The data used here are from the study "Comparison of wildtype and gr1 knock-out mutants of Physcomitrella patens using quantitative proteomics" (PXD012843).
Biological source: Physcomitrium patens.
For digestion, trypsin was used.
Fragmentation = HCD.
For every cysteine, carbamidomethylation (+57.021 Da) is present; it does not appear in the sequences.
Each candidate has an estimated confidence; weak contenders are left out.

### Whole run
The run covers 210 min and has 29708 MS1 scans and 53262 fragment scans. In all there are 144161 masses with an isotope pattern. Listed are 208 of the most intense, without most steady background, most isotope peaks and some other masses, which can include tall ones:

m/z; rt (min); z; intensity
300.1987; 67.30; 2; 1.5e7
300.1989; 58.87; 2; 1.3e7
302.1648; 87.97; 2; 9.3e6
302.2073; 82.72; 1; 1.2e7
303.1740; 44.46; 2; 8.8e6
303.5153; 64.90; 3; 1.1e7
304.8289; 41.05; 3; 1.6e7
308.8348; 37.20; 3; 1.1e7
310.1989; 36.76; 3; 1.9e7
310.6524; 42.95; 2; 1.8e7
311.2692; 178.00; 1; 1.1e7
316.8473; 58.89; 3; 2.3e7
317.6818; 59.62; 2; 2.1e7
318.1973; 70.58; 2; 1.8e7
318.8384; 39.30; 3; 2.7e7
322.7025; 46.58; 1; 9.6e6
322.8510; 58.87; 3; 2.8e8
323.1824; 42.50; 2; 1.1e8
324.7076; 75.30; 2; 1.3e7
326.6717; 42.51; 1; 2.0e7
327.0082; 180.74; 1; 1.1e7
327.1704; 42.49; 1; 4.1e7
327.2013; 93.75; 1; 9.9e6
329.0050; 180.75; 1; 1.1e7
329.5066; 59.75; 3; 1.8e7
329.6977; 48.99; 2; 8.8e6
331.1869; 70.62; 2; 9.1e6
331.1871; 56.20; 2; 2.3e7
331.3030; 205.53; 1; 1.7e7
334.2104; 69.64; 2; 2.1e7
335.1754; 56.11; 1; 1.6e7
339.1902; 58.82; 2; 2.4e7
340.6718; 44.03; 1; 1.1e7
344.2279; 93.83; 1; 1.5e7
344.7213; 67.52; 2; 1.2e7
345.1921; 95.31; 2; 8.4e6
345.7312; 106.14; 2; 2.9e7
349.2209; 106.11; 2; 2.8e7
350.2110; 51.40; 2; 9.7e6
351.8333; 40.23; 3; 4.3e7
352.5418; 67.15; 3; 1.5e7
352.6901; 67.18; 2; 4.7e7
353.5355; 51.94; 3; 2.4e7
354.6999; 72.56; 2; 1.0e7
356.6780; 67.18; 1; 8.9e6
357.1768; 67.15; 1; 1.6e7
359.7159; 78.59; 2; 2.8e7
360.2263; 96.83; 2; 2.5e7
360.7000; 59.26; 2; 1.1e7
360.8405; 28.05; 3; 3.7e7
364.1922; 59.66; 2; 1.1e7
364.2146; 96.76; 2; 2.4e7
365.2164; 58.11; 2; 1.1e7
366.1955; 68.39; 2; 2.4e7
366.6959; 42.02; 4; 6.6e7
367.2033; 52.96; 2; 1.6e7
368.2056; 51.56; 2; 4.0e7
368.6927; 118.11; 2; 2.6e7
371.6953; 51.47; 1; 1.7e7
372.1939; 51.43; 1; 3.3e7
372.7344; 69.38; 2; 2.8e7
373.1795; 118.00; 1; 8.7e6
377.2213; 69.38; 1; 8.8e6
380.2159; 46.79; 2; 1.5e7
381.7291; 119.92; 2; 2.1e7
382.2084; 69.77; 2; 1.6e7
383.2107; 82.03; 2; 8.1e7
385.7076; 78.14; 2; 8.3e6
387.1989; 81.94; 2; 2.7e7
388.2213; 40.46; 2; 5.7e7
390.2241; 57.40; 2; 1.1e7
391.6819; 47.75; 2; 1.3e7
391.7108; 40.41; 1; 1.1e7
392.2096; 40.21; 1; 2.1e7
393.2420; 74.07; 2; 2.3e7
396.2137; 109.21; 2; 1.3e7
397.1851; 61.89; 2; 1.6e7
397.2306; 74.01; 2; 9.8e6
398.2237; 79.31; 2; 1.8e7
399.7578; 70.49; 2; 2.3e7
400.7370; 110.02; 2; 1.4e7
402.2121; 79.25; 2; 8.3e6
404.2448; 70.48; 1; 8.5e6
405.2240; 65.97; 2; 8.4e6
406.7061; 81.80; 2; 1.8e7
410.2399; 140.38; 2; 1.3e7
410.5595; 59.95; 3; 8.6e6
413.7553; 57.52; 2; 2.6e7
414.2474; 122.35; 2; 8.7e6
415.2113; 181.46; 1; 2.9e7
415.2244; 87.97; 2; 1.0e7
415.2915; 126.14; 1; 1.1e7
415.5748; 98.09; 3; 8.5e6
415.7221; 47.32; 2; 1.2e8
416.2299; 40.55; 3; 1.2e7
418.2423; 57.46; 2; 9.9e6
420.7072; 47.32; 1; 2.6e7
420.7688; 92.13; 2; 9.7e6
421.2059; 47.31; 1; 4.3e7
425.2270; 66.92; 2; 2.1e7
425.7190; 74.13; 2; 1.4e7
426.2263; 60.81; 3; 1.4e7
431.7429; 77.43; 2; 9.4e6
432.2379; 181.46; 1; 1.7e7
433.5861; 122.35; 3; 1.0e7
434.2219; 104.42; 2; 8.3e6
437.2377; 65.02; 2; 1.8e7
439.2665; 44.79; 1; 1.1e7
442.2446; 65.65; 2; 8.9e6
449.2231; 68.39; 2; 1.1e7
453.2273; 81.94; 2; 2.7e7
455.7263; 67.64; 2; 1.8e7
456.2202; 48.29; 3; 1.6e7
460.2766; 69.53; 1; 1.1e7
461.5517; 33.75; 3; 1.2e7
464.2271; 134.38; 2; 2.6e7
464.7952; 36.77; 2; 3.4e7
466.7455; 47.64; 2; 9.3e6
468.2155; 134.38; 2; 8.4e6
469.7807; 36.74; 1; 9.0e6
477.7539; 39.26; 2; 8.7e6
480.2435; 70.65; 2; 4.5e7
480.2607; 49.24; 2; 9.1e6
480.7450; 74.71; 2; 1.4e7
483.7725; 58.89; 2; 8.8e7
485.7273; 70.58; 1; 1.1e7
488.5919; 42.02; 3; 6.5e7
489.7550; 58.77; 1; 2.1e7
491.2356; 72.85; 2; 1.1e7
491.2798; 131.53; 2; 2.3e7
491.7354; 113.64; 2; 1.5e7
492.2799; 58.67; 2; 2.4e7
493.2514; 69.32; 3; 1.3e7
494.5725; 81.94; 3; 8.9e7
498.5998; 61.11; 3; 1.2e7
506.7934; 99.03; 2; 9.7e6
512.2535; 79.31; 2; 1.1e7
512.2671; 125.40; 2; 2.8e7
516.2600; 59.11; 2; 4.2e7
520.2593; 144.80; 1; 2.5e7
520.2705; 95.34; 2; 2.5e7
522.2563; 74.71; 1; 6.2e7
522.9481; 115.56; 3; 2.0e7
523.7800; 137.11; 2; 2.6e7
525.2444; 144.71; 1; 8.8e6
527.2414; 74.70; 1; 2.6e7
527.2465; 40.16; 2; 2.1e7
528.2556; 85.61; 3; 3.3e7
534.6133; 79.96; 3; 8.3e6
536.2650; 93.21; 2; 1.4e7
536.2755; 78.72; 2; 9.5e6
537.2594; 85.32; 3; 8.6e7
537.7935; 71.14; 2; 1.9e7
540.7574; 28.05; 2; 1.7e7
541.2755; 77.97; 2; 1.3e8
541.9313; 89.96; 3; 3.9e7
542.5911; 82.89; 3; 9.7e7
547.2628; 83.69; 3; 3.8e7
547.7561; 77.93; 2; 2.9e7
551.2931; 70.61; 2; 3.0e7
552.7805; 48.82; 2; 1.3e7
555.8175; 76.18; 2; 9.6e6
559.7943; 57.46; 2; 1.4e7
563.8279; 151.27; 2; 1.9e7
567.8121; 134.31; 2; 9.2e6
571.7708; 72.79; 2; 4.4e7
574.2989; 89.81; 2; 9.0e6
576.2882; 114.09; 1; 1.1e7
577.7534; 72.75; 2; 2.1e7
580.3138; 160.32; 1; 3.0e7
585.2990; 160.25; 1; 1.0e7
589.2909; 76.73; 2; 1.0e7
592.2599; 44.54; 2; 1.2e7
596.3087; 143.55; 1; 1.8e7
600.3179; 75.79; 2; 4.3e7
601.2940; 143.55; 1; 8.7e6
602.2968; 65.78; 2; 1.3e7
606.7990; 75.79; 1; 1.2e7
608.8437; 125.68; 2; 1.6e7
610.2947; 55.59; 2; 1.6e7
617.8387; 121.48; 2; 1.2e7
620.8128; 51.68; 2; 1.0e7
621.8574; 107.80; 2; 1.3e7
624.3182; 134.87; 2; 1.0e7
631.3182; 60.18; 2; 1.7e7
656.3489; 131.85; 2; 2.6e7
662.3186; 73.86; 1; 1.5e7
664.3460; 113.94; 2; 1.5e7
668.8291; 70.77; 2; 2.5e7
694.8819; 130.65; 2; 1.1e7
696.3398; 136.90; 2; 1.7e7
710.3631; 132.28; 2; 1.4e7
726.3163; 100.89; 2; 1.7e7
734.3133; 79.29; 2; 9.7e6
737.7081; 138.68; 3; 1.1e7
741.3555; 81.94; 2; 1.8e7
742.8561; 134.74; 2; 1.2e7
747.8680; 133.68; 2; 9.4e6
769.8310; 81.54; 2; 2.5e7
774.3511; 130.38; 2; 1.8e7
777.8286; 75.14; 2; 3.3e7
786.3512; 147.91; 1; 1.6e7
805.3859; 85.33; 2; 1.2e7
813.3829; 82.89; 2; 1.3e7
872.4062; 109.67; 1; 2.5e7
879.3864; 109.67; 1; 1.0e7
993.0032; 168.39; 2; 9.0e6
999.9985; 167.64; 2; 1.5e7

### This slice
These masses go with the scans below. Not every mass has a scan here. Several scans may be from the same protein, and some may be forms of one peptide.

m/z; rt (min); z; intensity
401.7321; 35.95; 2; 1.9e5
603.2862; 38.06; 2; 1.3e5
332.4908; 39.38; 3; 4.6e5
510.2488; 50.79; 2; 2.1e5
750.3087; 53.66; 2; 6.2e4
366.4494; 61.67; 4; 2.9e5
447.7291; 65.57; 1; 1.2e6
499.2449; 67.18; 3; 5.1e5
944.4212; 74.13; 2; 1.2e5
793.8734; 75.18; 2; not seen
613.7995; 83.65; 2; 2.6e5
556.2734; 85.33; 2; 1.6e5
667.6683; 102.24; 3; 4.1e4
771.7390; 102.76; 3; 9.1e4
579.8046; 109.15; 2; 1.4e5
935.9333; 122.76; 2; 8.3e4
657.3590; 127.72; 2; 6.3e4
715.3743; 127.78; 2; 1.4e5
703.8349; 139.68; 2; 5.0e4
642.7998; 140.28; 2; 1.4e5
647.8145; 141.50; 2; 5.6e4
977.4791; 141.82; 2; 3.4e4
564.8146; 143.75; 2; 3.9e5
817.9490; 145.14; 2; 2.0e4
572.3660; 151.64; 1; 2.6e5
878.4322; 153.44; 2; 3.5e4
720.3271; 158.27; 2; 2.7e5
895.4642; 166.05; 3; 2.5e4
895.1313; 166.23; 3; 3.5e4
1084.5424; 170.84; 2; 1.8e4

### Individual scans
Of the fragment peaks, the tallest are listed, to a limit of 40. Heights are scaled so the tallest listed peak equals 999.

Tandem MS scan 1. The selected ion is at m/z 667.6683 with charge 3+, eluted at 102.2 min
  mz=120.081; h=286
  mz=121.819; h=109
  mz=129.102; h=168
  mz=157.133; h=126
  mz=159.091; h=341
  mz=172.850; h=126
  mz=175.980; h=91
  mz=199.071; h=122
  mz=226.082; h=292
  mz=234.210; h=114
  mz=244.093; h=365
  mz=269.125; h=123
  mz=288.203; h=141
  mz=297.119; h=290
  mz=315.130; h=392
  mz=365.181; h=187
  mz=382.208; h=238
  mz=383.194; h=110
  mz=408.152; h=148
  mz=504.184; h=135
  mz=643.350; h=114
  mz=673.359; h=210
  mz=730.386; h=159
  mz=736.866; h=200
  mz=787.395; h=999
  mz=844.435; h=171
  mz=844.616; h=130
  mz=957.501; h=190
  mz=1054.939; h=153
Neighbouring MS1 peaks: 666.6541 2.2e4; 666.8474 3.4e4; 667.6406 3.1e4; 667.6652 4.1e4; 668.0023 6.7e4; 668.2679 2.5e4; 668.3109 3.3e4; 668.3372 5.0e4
Fragment assignments: 643.350 y5 | 730.386 y6 | 957.501 y8 | 736.866 y13++ | 787.395 y14++ | 244.093 b2 | 315.130 b3 | 129.102 y1-H2O | 226.082 b2-H2O | 297.119 b3-H2O
What it could be:
1) ENAITSDEALNLSERPNK | 0.90

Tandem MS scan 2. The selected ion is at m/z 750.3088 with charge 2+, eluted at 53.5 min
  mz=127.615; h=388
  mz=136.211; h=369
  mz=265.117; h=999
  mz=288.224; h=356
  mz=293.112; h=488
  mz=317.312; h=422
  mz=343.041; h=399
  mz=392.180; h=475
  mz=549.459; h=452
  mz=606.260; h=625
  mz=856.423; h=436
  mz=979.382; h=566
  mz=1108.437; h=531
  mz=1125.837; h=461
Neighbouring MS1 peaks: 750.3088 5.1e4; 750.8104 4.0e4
Fragment assignments: 606.260 y5 | 979.382 y9 | 1108.437 y10 | 293.112 b2 | 392.180 b3 | 265.117 a2
What it could be:
1) EYVESGDNAEACR | 0.90

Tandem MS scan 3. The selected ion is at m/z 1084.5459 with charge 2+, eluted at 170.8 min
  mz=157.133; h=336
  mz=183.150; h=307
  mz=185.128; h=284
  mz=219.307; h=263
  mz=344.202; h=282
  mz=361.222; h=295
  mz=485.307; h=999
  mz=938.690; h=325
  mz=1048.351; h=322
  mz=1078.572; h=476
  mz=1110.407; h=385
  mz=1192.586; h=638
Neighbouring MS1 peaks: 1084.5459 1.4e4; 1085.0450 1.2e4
Fragment assignments: 485.307 y4 | 1078.572 y10 | 1192.586 y11 | 185.128 b2 | 157.133 a2
What it could be:
1) AIGFIDDMINYSSANAPLQK | 0.60

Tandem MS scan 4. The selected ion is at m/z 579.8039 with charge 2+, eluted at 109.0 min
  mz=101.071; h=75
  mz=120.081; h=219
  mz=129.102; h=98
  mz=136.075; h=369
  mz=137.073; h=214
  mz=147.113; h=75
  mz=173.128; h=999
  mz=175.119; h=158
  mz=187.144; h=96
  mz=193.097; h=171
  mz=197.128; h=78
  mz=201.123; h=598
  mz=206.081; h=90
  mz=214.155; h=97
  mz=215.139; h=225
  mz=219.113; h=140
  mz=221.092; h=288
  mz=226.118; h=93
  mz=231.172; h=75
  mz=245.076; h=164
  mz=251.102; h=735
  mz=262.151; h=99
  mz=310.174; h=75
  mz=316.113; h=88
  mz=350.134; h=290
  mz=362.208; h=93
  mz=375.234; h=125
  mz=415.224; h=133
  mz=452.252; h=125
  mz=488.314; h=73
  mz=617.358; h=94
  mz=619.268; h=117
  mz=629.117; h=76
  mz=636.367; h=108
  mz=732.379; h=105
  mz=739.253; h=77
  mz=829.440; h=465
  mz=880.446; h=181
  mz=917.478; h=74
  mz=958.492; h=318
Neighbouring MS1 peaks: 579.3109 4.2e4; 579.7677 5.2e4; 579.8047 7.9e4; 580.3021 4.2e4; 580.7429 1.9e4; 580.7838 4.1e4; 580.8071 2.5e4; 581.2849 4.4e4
Fragment assignments: 175.119 y1 | 262.151 y2 | 375.234 y3 | 488.314 y4 | 617.358 y5 | 732.379 y6 | 829.440 y7 | 415.224 y7++ | 958.492 y8 | 201.123 b2 | 173.128 a2 | 245.076 int(DE)
What it could be:
1) TVEPDEILSR | 0.99

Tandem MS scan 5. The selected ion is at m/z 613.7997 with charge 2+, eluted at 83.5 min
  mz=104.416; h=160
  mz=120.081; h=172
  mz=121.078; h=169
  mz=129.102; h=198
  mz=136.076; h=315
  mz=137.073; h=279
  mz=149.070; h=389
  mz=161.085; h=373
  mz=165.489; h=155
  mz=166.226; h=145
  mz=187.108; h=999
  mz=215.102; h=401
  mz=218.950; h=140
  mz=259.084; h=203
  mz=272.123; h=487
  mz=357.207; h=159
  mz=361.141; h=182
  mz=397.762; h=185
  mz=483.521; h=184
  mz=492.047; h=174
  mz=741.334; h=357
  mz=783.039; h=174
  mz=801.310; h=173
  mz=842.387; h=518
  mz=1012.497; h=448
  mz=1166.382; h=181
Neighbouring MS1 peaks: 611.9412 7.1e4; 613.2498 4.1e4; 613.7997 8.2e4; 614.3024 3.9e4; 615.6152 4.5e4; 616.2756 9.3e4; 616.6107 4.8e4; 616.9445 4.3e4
Fragment assignments: 741.334 y7 | 842.387 y8 | 1012.497 y10 | 215.102 b2 | 272.123 b3 | 129.102 y1-H2O | 187.108 a2 | 136.076 imm(Y)
What it could be:
1) DVGLTGSSAYEK | 0.90

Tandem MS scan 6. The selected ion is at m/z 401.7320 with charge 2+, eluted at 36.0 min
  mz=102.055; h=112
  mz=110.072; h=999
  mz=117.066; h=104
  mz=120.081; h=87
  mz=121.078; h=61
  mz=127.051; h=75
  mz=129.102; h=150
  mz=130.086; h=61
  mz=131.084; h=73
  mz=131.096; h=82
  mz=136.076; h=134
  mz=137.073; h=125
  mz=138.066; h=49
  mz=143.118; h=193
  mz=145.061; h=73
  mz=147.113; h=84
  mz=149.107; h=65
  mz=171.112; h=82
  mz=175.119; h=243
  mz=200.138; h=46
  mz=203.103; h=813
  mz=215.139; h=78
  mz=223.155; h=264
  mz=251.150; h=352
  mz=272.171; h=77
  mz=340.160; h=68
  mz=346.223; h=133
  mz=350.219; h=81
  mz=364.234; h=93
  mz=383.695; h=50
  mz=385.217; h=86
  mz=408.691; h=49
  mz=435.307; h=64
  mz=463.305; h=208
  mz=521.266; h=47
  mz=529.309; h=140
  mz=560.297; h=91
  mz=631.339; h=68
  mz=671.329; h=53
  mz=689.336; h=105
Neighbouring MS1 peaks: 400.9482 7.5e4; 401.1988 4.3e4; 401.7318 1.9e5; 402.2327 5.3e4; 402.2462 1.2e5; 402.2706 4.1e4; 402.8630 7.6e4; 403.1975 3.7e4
Fragment assignments: 203.103 y2 | 340.160 y3 | 251.150 b2 | 364.234 b3 | 463.305 b4 | 346.223 b3-H2O | 223.155 a2 | 435.307 a4 | 350.219 int(IVH) | 110.072 imm(H)
What it could be:
1) HLIVHPS | 0.85

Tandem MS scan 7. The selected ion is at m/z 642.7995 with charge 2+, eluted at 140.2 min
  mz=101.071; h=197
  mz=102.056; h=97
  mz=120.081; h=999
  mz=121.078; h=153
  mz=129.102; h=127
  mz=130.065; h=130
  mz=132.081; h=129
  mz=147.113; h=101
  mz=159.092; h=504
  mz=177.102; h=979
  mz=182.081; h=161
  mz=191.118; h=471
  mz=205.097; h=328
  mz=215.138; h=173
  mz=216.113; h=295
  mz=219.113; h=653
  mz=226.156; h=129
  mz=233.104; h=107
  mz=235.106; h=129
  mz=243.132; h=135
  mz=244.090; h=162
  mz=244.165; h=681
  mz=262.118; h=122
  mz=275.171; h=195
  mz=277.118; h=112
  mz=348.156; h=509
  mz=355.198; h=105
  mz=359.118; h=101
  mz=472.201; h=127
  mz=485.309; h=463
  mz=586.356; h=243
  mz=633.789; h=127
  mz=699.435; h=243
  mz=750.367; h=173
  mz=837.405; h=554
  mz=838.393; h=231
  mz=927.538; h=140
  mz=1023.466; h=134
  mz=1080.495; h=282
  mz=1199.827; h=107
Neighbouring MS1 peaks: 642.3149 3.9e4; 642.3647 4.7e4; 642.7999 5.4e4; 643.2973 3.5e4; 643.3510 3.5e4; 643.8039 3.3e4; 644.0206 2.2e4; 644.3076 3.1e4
Fragment assignments: 147.113 y1 | 244.165 y2 | 750.367 y6 | 837.405 y7 | 1023.466 y8 | 1080.495 y9 | 205.097 b2 | 262.118 b3 | 129.102 y1-H2O | 226.156 y2-H2O | 355.198 y3-H2O | 177.102 a2 | 633.789 parent-H2O++ | 235.106 int(SF) | 277.118 int(FE) | 102.056 imm(E) | 120.081 imm(F) | 159.092 imm(W)
What it could be:
1) GFGWSFETEPK | 0.99
Further peaks fit a co-eluting peptide: LDQDILTPLAGK (2+), giving 275.171 y3 | 472.201 b4 | 485.309 y5 | 586.356 y6 | 699.435 y7

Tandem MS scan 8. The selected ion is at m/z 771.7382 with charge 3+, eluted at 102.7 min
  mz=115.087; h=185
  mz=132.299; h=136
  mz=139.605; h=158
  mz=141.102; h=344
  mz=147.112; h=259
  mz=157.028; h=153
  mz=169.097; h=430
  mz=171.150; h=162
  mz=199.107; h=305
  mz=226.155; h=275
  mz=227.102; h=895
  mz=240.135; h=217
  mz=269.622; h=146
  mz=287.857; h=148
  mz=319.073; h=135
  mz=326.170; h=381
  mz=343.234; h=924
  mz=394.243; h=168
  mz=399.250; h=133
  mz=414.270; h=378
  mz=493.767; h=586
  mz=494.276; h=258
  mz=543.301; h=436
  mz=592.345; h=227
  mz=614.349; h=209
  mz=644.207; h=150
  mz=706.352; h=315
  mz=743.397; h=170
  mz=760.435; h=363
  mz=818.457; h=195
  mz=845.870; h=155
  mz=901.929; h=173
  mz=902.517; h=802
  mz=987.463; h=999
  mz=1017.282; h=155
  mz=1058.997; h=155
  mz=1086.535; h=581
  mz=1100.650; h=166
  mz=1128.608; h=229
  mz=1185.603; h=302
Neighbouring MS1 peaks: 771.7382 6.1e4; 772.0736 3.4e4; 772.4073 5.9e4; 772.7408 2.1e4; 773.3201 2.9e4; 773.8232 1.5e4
Fragment assignments: 147.112 y1 | 343.234 y3 | 414.270 y4 | 614.349 y6 | 743.397 y7 | 987.463 y9 | 1086.535 y10 | 1185.603 y11 | 706.352 y13++ | 240.135 b3 | 902.517 b10 | 1128.608 b12 | 115.087 a2 | 141.102 int(AP-CO) | 169.097 int(AP) | 199.107 int(PT) | 226.155 int(PK) | 227.102 int(PE) | 326.170 int(PEV) | 394.243 int(PAPK) | 592.345 int(PAPKPT)
What it could be:
1) AAPAPKPTPAPEVVDEEEAAPVK | 0.90

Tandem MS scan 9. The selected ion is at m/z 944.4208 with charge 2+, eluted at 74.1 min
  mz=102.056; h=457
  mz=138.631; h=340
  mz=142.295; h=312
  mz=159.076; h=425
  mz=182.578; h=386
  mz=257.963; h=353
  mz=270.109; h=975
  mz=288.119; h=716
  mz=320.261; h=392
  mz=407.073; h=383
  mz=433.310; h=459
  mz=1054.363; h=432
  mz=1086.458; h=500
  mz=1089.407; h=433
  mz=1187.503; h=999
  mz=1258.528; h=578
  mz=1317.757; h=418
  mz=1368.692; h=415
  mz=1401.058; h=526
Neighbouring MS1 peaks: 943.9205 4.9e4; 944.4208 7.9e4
Fragment assignments: 1086.458 y9 | 1187.503 y10 | 1258.528 y11 | 159.076 b2 | 288.119 b3 | 270.109 b3-H2O | 102.056 imm(E)
What it could be:
1) ASELNNATNDSETYTEK via the M+1 peak | 0.90

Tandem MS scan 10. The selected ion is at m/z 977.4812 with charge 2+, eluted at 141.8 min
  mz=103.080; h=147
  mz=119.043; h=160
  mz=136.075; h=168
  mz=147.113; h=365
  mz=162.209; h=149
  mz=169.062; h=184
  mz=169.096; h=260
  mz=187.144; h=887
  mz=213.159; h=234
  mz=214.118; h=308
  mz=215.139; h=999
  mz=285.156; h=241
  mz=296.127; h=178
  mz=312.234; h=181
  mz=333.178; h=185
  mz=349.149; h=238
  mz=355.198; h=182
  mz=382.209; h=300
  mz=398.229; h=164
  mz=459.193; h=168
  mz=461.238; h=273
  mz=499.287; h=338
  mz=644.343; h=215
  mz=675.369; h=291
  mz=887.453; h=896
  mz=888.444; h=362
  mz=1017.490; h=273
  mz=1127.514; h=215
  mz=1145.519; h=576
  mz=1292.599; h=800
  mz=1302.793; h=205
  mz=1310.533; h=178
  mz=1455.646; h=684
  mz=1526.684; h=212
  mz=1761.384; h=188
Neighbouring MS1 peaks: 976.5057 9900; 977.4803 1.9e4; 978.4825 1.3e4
Fragment assignments: 147.113 y1 | 333.178 y3 | 461.238 y4 | 675.369 y6 | 887.453 y8 | 1145.519 y10 | 1292.599 y11 | 1455.646 y12 | 1526.684 y13 | 215.139 b2 | 499.287 b5 | 1127.514 y10-H2O | 644.343 b6-H2O | 187.144 a2 | 213.159 int(LV) | 214.118 int(VN) | 285.156 int(VNA) | 349.149 int(NAY) | 136.075 imm(Y)
What it could be:
1) TLVNAYFEEPDTIQGEK | 0.99

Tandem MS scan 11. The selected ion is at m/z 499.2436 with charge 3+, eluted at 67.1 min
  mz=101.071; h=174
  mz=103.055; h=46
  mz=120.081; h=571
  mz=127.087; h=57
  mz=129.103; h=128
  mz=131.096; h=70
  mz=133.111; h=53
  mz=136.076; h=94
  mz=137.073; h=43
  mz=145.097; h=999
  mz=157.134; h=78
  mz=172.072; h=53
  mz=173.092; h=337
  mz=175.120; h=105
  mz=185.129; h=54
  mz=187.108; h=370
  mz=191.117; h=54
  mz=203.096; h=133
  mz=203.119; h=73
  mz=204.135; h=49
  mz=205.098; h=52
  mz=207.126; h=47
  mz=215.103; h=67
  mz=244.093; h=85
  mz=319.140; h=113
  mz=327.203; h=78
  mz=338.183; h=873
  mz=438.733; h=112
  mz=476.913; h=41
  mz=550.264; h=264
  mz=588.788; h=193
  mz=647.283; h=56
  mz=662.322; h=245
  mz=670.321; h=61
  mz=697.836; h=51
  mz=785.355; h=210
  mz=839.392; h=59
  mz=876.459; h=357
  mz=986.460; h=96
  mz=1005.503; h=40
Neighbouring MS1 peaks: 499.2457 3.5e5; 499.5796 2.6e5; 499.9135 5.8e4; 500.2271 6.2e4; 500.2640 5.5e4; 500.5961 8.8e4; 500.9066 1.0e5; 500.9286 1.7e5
Fragment assignments: 175.120 y1 | 338.183 y2 | 550.264 y4 | 876.459 y7 | 438.733 y7++ | 1005.503 y8 | 588.788 y10++ | 662.322 y11++ | 697.836 y12++ | 173.092 b2 | 145.097 a2 | 172.072 int(GN) | 205.098 int(FG) | 244.093 int(NE) | 319.140 int(FGN) | 327.203 int(PTK) | 120.081 imm(F) | 136.076 imm(Y)
What it could be:
1) TAFGNEPTKPDYR | 0.99

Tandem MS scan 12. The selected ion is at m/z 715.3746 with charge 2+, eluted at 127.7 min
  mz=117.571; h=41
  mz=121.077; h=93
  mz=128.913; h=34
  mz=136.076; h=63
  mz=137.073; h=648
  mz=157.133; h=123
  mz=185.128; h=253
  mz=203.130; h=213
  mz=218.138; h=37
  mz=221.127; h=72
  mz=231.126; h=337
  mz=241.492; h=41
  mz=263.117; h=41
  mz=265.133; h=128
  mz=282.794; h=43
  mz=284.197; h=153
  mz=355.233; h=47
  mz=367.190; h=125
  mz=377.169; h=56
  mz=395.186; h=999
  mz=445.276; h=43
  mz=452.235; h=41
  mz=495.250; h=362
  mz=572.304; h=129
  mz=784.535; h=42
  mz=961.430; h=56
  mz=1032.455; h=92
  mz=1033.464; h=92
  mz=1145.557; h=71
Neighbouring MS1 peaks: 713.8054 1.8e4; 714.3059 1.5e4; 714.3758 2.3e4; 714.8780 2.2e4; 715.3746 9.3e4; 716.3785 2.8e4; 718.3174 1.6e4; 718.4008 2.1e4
Fragment assignments: 572.304 y6 | 961.430 y9 | 1145.557 y11 | 185.128 b2 | 284.197 b3 | 157.133 a2
What it could be:
1) ALVLAMEEPAAEGK via the M+1 peak | 0.90

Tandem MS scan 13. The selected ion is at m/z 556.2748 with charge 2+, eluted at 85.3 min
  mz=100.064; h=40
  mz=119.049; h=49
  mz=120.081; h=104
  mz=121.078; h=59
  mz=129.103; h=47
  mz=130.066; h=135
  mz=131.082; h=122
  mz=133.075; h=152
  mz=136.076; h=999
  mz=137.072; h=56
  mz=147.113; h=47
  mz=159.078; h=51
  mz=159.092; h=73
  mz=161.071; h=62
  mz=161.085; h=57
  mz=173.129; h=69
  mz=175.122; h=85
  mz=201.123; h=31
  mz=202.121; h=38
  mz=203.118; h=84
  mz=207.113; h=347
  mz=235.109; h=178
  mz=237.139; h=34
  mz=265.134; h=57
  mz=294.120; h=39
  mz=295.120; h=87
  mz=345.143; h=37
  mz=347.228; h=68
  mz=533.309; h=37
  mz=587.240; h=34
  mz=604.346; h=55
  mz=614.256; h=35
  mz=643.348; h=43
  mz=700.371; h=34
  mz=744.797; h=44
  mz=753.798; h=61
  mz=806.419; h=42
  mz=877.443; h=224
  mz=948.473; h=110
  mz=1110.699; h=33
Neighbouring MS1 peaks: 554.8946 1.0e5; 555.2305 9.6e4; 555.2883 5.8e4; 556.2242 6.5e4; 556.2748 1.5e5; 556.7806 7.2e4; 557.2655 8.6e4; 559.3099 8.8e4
Fragment assignments: 147.113 y1 | 347.228 y3 | 533.309 y4 | 604.346 y5 | 877.443 y8 | 948.473 y9 | 235.109 b2 | 129.103 y1-H2O | 207.113 a2 | 173.129 int(TV-CO) | 201.123 int(TV) | 345.143 int(AGSE) | 136.076 imm(Y) | 159.092 imm(W)
What it could be:
1) YAGSEAWTVK | 0.99

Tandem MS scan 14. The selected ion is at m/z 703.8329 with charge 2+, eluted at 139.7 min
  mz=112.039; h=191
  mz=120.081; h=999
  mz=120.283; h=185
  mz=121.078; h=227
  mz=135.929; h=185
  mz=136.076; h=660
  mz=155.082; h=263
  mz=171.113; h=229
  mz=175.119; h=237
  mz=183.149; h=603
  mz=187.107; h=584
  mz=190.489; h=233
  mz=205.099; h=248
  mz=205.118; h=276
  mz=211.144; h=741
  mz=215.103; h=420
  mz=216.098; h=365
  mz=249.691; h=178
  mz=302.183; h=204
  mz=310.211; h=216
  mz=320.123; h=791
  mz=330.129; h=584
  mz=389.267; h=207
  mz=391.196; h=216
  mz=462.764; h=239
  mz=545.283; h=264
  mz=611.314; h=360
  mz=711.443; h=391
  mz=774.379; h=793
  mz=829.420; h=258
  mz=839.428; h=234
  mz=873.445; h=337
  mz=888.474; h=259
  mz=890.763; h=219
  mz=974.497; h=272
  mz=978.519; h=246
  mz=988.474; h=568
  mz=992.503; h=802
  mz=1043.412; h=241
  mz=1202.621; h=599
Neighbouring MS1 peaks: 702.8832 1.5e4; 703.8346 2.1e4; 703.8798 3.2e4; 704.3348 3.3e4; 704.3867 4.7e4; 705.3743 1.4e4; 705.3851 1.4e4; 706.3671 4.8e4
Fragment assignments: 175.119 y1 | 611.314 y5 | 774.379 y6 | 873.445 y7 | 988.474 y8 | 205.099 b2 | 320.123 b3 | 330.129 int(DVD) | 120.081 imm(F) | 136.076 imm(Y)
What it could be:
1) FGDVDVYTSTFR | 0.99

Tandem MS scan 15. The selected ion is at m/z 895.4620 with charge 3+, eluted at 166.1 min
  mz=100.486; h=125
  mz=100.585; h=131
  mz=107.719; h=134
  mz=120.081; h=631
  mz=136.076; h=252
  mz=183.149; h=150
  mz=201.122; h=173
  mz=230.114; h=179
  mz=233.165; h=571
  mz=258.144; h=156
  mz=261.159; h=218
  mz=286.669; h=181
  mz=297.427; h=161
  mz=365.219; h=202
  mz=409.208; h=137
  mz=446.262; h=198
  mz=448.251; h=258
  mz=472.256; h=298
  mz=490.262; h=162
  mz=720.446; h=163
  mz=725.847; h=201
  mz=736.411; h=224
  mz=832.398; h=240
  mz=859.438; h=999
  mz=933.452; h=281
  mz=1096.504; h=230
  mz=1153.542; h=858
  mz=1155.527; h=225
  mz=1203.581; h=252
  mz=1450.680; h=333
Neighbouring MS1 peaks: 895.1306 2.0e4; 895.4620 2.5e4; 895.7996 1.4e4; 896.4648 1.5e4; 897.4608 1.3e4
Fragment assignments: 446.262 y4 | 832.398 y7 | 933.452 y8 | 1096.504 y9 | 1153.542 y10 | 859.438 y16++ | 261.159 b2 | 490.262 b5 | 736.411 b7 | 258.144 y2-H2O | 472.256 b5-H2O | 233.165 a2 | 201.122 int(TV) | 230.114 int(TQ) | 365.219 int(PPIG) | 120.081 imm(F) | 136.076 imm(Y)
What it could be:
1) FIASAVFTQPPIGTVGYTEEQAVEK via the M+2 peak | 0.85

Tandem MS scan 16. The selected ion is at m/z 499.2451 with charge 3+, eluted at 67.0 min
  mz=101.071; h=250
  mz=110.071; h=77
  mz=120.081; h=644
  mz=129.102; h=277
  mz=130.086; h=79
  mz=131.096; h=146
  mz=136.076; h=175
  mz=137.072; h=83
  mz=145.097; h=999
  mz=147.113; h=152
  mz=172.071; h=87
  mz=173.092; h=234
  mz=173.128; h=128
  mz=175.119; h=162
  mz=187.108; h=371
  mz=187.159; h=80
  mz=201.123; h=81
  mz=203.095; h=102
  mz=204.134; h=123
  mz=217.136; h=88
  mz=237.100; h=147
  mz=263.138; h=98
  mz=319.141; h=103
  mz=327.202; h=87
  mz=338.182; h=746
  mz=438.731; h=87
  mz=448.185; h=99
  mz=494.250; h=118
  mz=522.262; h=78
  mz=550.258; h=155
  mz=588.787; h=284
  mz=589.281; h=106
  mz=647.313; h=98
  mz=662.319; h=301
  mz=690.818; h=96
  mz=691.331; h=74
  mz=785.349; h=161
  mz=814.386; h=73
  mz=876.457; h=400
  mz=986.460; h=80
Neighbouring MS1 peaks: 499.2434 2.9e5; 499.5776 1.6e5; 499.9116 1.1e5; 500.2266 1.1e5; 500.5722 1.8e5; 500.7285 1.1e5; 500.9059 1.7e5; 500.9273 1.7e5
The same precursor as scan 11 and at about the same time. The peaks in common include scan 11's b2, y1, y2, y4, y7, y7++, y10++ and y11++.
Fragment assignments: 175.119 y1 | 338.182 y2 | 550.258 y4 | 876.457 y7 | 438.731 y7++ | 588.787 y10++ | 662.319 y11++ | 173.092 b2 | 522.262 b10++ | 494.250 y8-H2O++ | 145.097 a2 | 172.071 int(GN) | 319.141 int(FGN) | 327.202 int(PTK) | 448.185 int(FGNE) | 120.081 imm(F) | 136.076 imm(Y)
What it could be:
1) TAFGNEPTKPDYR | 0.99

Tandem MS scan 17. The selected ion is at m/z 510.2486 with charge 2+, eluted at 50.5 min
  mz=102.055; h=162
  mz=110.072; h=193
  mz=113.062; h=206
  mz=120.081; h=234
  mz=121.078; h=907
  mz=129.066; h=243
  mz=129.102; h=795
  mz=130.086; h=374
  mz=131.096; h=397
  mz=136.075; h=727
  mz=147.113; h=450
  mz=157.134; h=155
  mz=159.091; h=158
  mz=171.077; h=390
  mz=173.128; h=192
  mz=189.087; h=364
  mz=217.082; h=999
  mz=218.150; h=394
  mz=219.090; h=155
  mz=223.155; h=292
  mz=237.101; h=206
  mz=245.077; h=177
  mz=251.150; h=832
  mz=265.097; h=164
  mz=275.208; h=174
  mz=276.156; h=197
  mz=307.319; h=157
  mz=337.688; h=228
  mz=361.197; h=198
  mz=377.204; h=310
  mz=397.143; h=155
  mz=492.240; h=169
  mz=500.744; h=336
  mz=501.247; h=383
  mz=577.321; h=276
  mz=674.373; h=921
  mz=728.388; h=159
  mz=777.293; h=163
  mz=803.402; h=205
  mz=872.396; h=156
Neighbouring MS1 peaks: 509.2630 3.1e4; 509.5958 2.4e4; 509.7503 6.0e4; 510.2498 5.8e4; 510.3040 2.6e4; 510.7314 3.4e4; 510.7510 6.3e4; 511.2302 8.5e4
Fragment assignments: 147.113 y1 | 276.156 y2 | 377.204 y3 | 577.321 y5 | 674.373 y6 | 337.688 y6++ | 217.082 b2 | 129.102 y1-H2O | 130.086 y1-NH3 | 189.087 a2 | 501.247 parent-H2O++ | 102.055 imm(E)
What it could be:
1) TDEPSITEK | 0.99

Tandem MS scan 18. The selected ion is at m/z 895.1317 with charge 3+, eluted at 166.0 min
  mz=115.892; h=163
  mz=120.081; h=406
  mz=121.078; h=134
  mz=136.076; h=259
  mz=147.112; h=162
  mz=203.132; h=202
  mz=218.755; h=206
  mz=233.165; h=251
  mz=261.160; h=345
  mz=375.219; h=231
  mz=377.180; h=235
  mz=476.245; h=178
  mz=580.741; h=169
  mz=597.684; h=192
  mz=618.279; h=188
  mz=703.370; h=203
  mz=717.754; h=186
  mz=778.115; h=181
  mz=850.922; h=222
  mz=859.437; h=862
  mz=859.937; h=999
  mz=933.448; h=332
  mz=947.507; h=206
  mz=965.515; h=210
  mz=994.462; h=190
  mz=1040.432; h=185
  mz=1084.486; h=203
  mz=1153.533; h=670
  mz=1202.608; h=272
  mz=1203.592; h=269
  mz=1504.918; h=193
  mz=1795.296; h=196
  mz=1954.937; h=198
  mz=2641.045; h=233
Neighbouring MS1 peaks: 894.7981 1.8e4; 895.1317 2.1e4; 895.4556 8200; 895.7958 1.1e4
Fragment assignments: 147.112 y1 | 375.219 y3 | 703.370 y6 | 933.448 y8 | 1153.533 y10 | 859.437 y16++ | 261.160 b2 | 965.515 b9 | 850.922 y16-NH3++ | 1202.608 y23-H2O++ | 947.507 b9-H2O | 233.165 a2 | 377.180 int(FTQ) | 120.081 imm(F) | 136.076 imm(Y) | 859.937 y16++ M+1
What it could be:
1) FIASAVFTQPPIGTVGYTEEQAVEK via the M+1 peak | 0.90

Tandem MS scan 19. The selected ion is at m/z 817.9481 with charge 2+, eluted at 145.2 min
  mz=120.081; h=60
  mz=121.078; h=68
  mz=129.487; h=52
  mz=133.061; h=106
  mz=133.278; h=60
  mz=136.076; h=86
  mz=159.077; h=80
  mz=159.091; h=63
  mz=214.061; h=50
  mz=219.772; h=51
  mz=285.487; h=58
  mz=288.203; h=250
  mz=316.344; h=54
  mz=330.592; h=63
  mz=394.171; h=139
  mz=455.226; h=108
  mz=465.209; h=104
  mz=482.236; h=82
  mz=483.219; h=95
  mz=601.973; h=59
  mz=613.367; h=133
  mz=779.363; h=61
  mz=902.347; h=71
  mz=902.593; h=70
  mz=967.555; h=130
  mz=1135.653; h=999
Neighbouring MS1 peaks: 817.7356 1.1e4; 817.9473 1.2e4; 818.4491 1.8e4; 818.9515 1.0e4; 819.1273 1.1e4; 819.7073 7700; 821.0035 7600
Fragment assignments: 288.203 y2 | 613.367 y5 | 967.555 y9 | 1135.653 y11 | 159.077 b2 | 482.236 b6-H2O | 483.219 b6-NH3
What it could be:
1) ASANGVPAPSGLPIDLR | 0.90

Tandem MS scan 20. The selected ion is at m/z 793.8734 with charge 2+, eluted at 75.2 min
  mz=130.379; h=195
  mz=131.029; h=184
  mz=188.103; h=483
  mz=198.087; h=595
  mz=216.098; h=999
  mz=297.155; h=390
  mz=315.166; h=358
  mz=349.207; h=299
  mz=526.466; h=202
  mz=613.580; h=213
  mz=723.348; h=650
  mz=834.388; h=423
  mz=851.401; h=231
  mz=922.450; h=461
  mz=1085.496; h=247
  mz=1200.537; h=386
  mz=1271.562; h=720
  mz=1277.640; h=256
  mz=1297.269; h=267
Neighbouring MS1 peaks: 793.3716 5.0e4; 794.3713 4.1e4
Fragment assignments: 349.207 y3 | 723.348 y7 | 851.401 y8 | 922.450 y9 | 1085.496 y10 | 1200.537 y11 | 1271.562 y12 | 216.098 b2 | 315.166 b3 | 834.388 y8-NH3 | 198.087 b2-H2O | 297.155 b3-H2O | 188.103 a2
What it could be:
1) NTVADYAQGTTDTTK via the M+1 peak | 0.99

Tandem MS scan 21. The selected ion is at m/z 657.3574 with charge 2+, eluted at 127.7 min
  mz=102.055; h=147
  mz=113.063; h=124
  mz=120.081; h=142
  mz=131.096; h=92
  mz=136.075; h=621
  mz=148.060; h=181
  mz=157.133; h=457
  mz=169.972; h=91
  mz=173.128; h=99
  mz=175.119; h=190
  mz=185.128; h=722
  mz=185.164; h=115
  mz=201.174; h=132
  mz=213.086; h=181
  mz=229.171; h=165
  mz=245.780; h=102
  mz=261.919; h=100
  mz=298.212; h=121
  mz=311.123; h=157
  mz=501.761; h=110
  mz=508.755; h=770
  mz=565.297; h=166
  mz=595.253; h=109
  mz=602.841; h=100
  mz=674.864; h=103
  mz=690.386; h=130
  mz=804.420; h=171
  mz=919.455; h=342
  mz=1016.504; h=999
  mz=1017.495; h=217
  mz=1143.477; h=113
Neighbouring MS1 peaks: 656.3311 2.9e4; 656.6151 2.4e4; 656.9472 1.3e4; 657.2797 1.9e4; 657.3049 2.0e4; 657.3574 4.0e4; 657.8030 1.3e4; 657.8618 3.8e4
Fragment assignments: 175.119 y1 | 690.386 y6 | 804.420 y7 | 919.455 y8 | 1016.504 y9 | 508.755 y9++ | 565.297 y10++ | 185.128 b2 | 298.212 b3 | 157.133 a2 | 213.086 int(PD)
What it could be:
1) ALLPDNSTVLDR | 0.99

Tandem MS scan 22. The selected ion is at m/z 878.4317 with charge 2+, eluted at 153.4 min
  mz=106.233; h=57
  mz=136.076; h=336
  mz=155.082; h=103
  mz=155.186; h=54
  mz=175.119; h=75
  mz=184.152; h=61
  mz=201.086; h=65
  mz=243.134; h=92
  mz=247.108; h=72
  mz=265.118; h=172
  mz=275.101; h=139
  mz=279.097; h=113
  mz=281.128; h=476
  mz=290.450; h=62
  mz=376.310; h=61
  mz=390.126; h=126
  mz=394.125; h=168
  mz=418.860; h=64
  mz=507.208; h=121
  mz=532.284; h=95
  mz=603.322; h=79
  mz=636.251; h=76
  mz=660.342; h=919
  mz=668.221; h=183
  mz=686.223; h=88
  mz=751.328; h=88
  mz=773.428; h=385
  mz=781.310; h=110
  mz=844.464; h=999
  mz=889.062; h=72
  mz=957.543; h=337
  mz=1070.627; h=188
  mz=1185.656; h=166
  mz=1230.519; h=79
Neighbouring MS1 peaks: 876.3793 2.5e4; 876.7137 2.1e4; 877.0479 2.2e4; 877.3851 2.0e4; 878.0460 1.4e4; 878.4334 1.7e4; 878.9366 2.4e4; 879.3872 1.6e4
Fragment assignments: 175.119 y1 | 532.284 y6 | 603.322 y7 | 660.342 y8 | 773.428 y9 | 844.464 y10 | 957.543 y11 | 1070.627 y12 | 1185.656 y13 | 686.223 b5 | 275.101 b2-H2O | 390.126 b3-H2O | 668.221 b5-H2O | 781.310 b6-H2O | 265.118 a2 | 279.097 int(YD) | 394.125 int(DYD) | 507.208 int(DYDL) | 136.076 imm(Y)
What it could be:
1) EYDYDLIAIGAGSGGVR | 0.99

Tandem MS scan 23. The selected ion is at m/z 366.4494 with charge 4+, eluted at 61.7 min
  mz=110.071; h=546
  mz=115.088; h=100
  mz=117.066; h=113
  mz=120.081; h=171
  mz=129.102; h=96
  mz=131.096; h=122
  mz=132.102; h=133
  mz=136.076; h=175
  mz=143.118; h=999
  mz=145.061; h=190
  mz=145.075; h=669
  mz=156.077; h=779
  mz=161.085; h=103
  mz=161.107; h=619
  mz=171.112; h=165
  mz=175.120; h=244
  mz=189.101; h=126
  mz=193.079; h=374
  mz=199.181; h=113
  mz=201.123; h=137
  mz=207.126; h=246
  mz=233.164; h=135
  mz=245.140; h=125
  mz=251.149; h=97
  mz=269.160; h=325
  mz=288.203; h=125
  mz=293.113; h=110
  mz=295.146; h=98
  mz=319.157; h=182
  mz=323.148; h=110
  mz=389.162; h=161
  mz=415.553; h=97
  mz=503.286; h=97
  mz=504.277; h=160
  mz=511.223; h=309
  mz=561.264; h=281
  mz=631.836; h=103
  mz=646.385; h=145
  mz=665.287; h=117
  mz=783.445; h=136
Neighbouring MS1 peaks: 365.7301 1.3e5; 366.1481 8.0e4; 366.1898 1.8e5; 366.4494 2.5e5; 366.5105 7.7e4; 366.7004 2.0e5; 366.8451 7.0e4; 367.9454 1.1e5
Fragment assignments: -
What it could be: unidentified

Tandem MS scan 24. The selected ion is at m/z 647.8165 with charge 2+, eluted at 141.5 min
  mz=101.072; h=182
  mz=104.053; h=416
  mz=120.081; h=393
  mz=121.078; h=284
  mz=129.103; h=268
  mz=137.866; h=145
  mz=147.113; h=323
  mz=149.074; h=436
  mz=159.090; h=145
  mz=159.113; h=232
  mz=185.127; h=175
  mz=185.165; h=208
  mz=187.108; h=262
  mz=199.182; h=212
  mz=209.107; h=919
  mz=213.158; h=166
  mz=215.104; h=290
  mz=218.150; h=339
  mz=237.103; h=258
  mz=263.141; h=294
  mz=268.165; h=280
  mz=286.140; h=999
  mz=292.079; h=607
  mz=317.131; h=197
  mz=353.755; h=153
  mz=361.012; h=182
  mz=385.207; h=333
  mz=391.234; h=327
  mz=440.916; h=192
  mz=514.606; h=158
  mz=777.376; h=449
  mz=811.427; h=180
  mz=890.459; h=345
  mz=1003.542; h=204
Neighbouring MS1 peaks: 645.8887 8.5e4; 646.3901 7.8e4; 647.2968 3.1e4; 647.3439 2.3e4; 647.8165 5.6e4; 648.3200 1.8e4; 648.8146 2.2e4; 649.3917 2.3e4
Fragment assignments: 147.113 y1 | 391.234 y3 | 777.376 y7 | 890.459 y8 | 1003.542 y9 | 292.079 b2 | 129.103 y1-H2O | 104.053 imm(M) | 120.081 imm(F)
What it could be:
1) MCILGEEAPFK | 0.85

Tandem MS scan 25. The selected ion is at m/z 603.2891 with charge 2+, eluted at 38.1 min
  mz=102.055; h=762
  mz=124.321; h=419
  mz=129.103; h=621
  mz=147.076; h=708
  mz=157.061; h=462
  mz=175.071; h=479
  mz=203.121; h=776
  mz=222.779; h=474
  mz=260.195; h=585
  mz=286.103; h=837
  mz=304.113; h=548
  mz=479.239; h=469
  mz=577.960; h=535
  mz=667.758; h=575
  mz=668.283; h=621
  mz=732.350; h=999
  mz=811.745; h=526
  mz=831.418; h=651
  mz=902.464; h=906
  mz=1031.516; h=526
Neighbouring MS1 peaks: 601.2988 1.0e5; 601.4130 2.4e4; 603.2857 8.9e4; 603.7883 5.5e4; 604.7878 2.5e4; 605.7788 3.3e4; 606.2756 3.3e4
Fragment assignments: 732.350 y6 | 831.418 y7 | 902.464 y8 | 175.071 b2 | 304.113 b3 | 129.103 y1-H2O | 157.061 b2-H2O | 286.103 b3-H2O | 147.076 a2 | 102.055 imm(E)
What it could be:
1) SSEAVEEVNNK | 0.90

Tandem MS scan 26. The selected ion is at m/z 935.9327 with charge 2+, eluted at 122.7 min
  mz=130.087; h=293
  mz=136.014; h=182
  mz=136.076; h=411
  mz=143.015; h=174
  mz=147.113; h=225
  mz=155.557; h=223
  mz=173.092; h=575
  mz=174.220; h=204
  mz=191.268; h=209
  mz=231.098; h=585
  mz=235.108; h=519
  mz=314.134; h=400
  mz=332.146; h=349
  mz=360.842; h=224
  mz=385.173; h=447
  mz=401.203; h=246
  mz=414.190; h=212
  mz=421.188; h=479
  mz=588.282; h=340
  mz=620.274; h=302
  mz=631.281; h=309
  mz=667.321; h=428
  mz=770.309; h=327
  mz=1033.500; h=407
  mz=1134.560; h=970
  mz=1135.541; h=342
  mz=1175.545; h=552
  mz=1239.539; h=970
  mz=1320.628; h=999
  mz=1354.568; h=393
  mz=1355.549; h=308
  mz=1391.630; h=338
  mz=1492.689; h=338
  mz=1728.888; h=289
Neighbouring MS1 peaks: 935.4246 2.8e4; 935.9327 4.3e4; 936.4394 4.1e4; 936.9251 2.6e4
Fragment assignments: 147.113 y1 | 1033.500 y9 | 1134.560 y10 | 1320.628 y11 | 1492.689 y13 | 235.108 b2 | 1354.568 b12 | 130.087 y1-NH3 | 136.076 imm(Y)
What it could be:
1) YAGSTAWTVQECAEAVK | 0.90

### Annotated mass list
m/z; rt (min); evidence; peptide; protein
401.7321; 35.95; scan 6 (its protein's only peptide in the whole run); HLIVHPS; Lycopene epsilon-cyclase (A0A2K1KBT3) (rests on one peptide)
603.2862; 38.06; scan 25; SSEAVEEVNNK; Uncharacterized protein (A0A2K1IJ93)
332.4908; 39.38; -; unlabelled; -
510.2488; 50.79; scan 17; TDEPSITEK; Uncharacterized protein (A0A2K1IJ93)
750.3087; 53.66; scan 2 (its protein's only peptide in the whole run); EYVESGDNAEACR; MI domain-containing protein (A0A2K1IAX4) (rests on one peptide)
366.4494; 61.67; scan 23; unlabelled; -
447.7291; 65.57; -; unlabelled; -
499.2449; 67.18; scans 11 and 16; TAFGNEPTKPDYR; Glutathione reductase (A0A7I4DIJ4)
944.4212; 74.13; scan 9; ASELNNATNDSETYTEK via the M+1 peak; Uncharacterized protein (A0A2K1IJ93)
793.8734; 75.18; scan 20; NTVADYAQGTTDTTK via the M+1 peak; Uncharacterized protein (A0A2K1IJ93)
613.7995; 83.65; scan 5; DVGLTGSSAYEK; EF1Bgamma2
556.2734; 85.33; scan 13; YAGSEAWTVK; a variant or close relative of enoyl-[acyl-carrier-protein] reductase (NADH) (A0A2K1K2V8)
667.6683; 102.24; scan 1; ENAITSDEALNLSERPNK; Glutathione reductase (A0A7I4DIJ4)
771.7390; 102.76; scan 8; AAPAPKPTPAPEVVDEEEAAPVK; EF1Bgamma2
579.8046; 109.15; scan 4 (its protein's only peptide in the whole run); TVEPDEILSR; Methanethiol oxidase (A9RIT9) (rests on one peptide)
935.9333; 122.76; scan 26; YAGSTAWTVQECAEAVK; enoyl-[acyl-carrier-protein] reductase (NADH) (A0A2K1K2V8)
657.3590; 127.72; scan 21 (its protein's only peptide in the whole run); ALLPDNSTVLDR; COP9 signalosome complex subunit 4 (A0A7I4E1X0) (rests on one peptide)
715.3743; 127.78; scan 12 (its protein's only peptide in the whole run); ALVLAMEEPAAEGK via the M+1 peak; MI domain-containing protein (A0A2K1IAX4) (rests on one peptide)
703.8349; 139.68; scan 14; FGDVDVYTSTFR; Glutathione reductase (A0A7I4DIJ4)
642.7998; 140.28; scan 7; GFGWSFETEPK; Glutathione reductase (A0A7I4DIJ4)
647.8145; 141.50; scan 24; MCILGEEAPFK; EF1Bgamma2
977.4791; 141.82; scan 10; TLVNAYFEEPDTIQGEK; EF1Bgamma2
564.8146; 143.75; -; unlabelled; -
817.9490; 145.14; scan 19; ASANGVPAPSGLPIDLR; enoyl-[acyl-carrier-protein] reductase (NADH) (A0A2K1K2V8)
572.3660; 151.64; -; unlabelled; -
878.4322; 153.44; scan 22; EYDYDLIAIGAGSGGVR; Glutathione reductase (A0A7I4DIJ4)
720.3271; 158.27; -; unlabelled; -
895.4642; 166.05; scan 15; FIASAVFTQPPIGTVGYTEEQAVEK via the M+2 peak; Glutathione reductase (A0A7I4DIJ4)
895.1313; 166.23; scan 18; FIASAVFTQPPIGTVGYTEEQAVEK via the M+1 peak; Glutathione reductase (A0A7I4DIJ4)
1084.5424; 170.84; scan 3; AIGFIDDMINYSSANAPLQK (uncertain); enoyl-[acyl-carrier-protein] reductase (NADH) (A0A2K1K2V8), if the peptide is right

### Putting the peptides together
- Scans 1, 7, 11, 14, 15, 16, 18 and 22: 6 peptides of Glutathione reductase (LOC112281223, A0A7I4DIJ4). These scans cover residues 86-102, 162-172, 246-263 and 417-466 of its 567 residues.
- Scans 2 and 12: 2 peptides of MI domain-containing protein (LOC112278360, A0A2K1IAX4). These scans cover residues 306-318 and 336-349 of its 722 residues.
- Scans 5, 8, 10 and 24: 4 peptides of EF1Bgamma class glutathione S-transferase (EF1Bgamma2, A9RWY6). These scans cover residues 80-91, 244-266, 354-364 and 404-420 of its 428 residues.
- Scans 9, 17, 20 and 25: 4 peptides of Uncharacterized protein (LOC112275912, A0A2K1IJ93). These scans cover residues 158-166, 208-218, 279-295 and 401-415 of its 516 residues.
- Scans 13, 19 and 26: 3 peptides of enoyl-[acyl-carrier-protein] reductase (NADH) (LOC112287039, A0A2K1K2V8) or of its close relatives. Scan 3 may belong here too.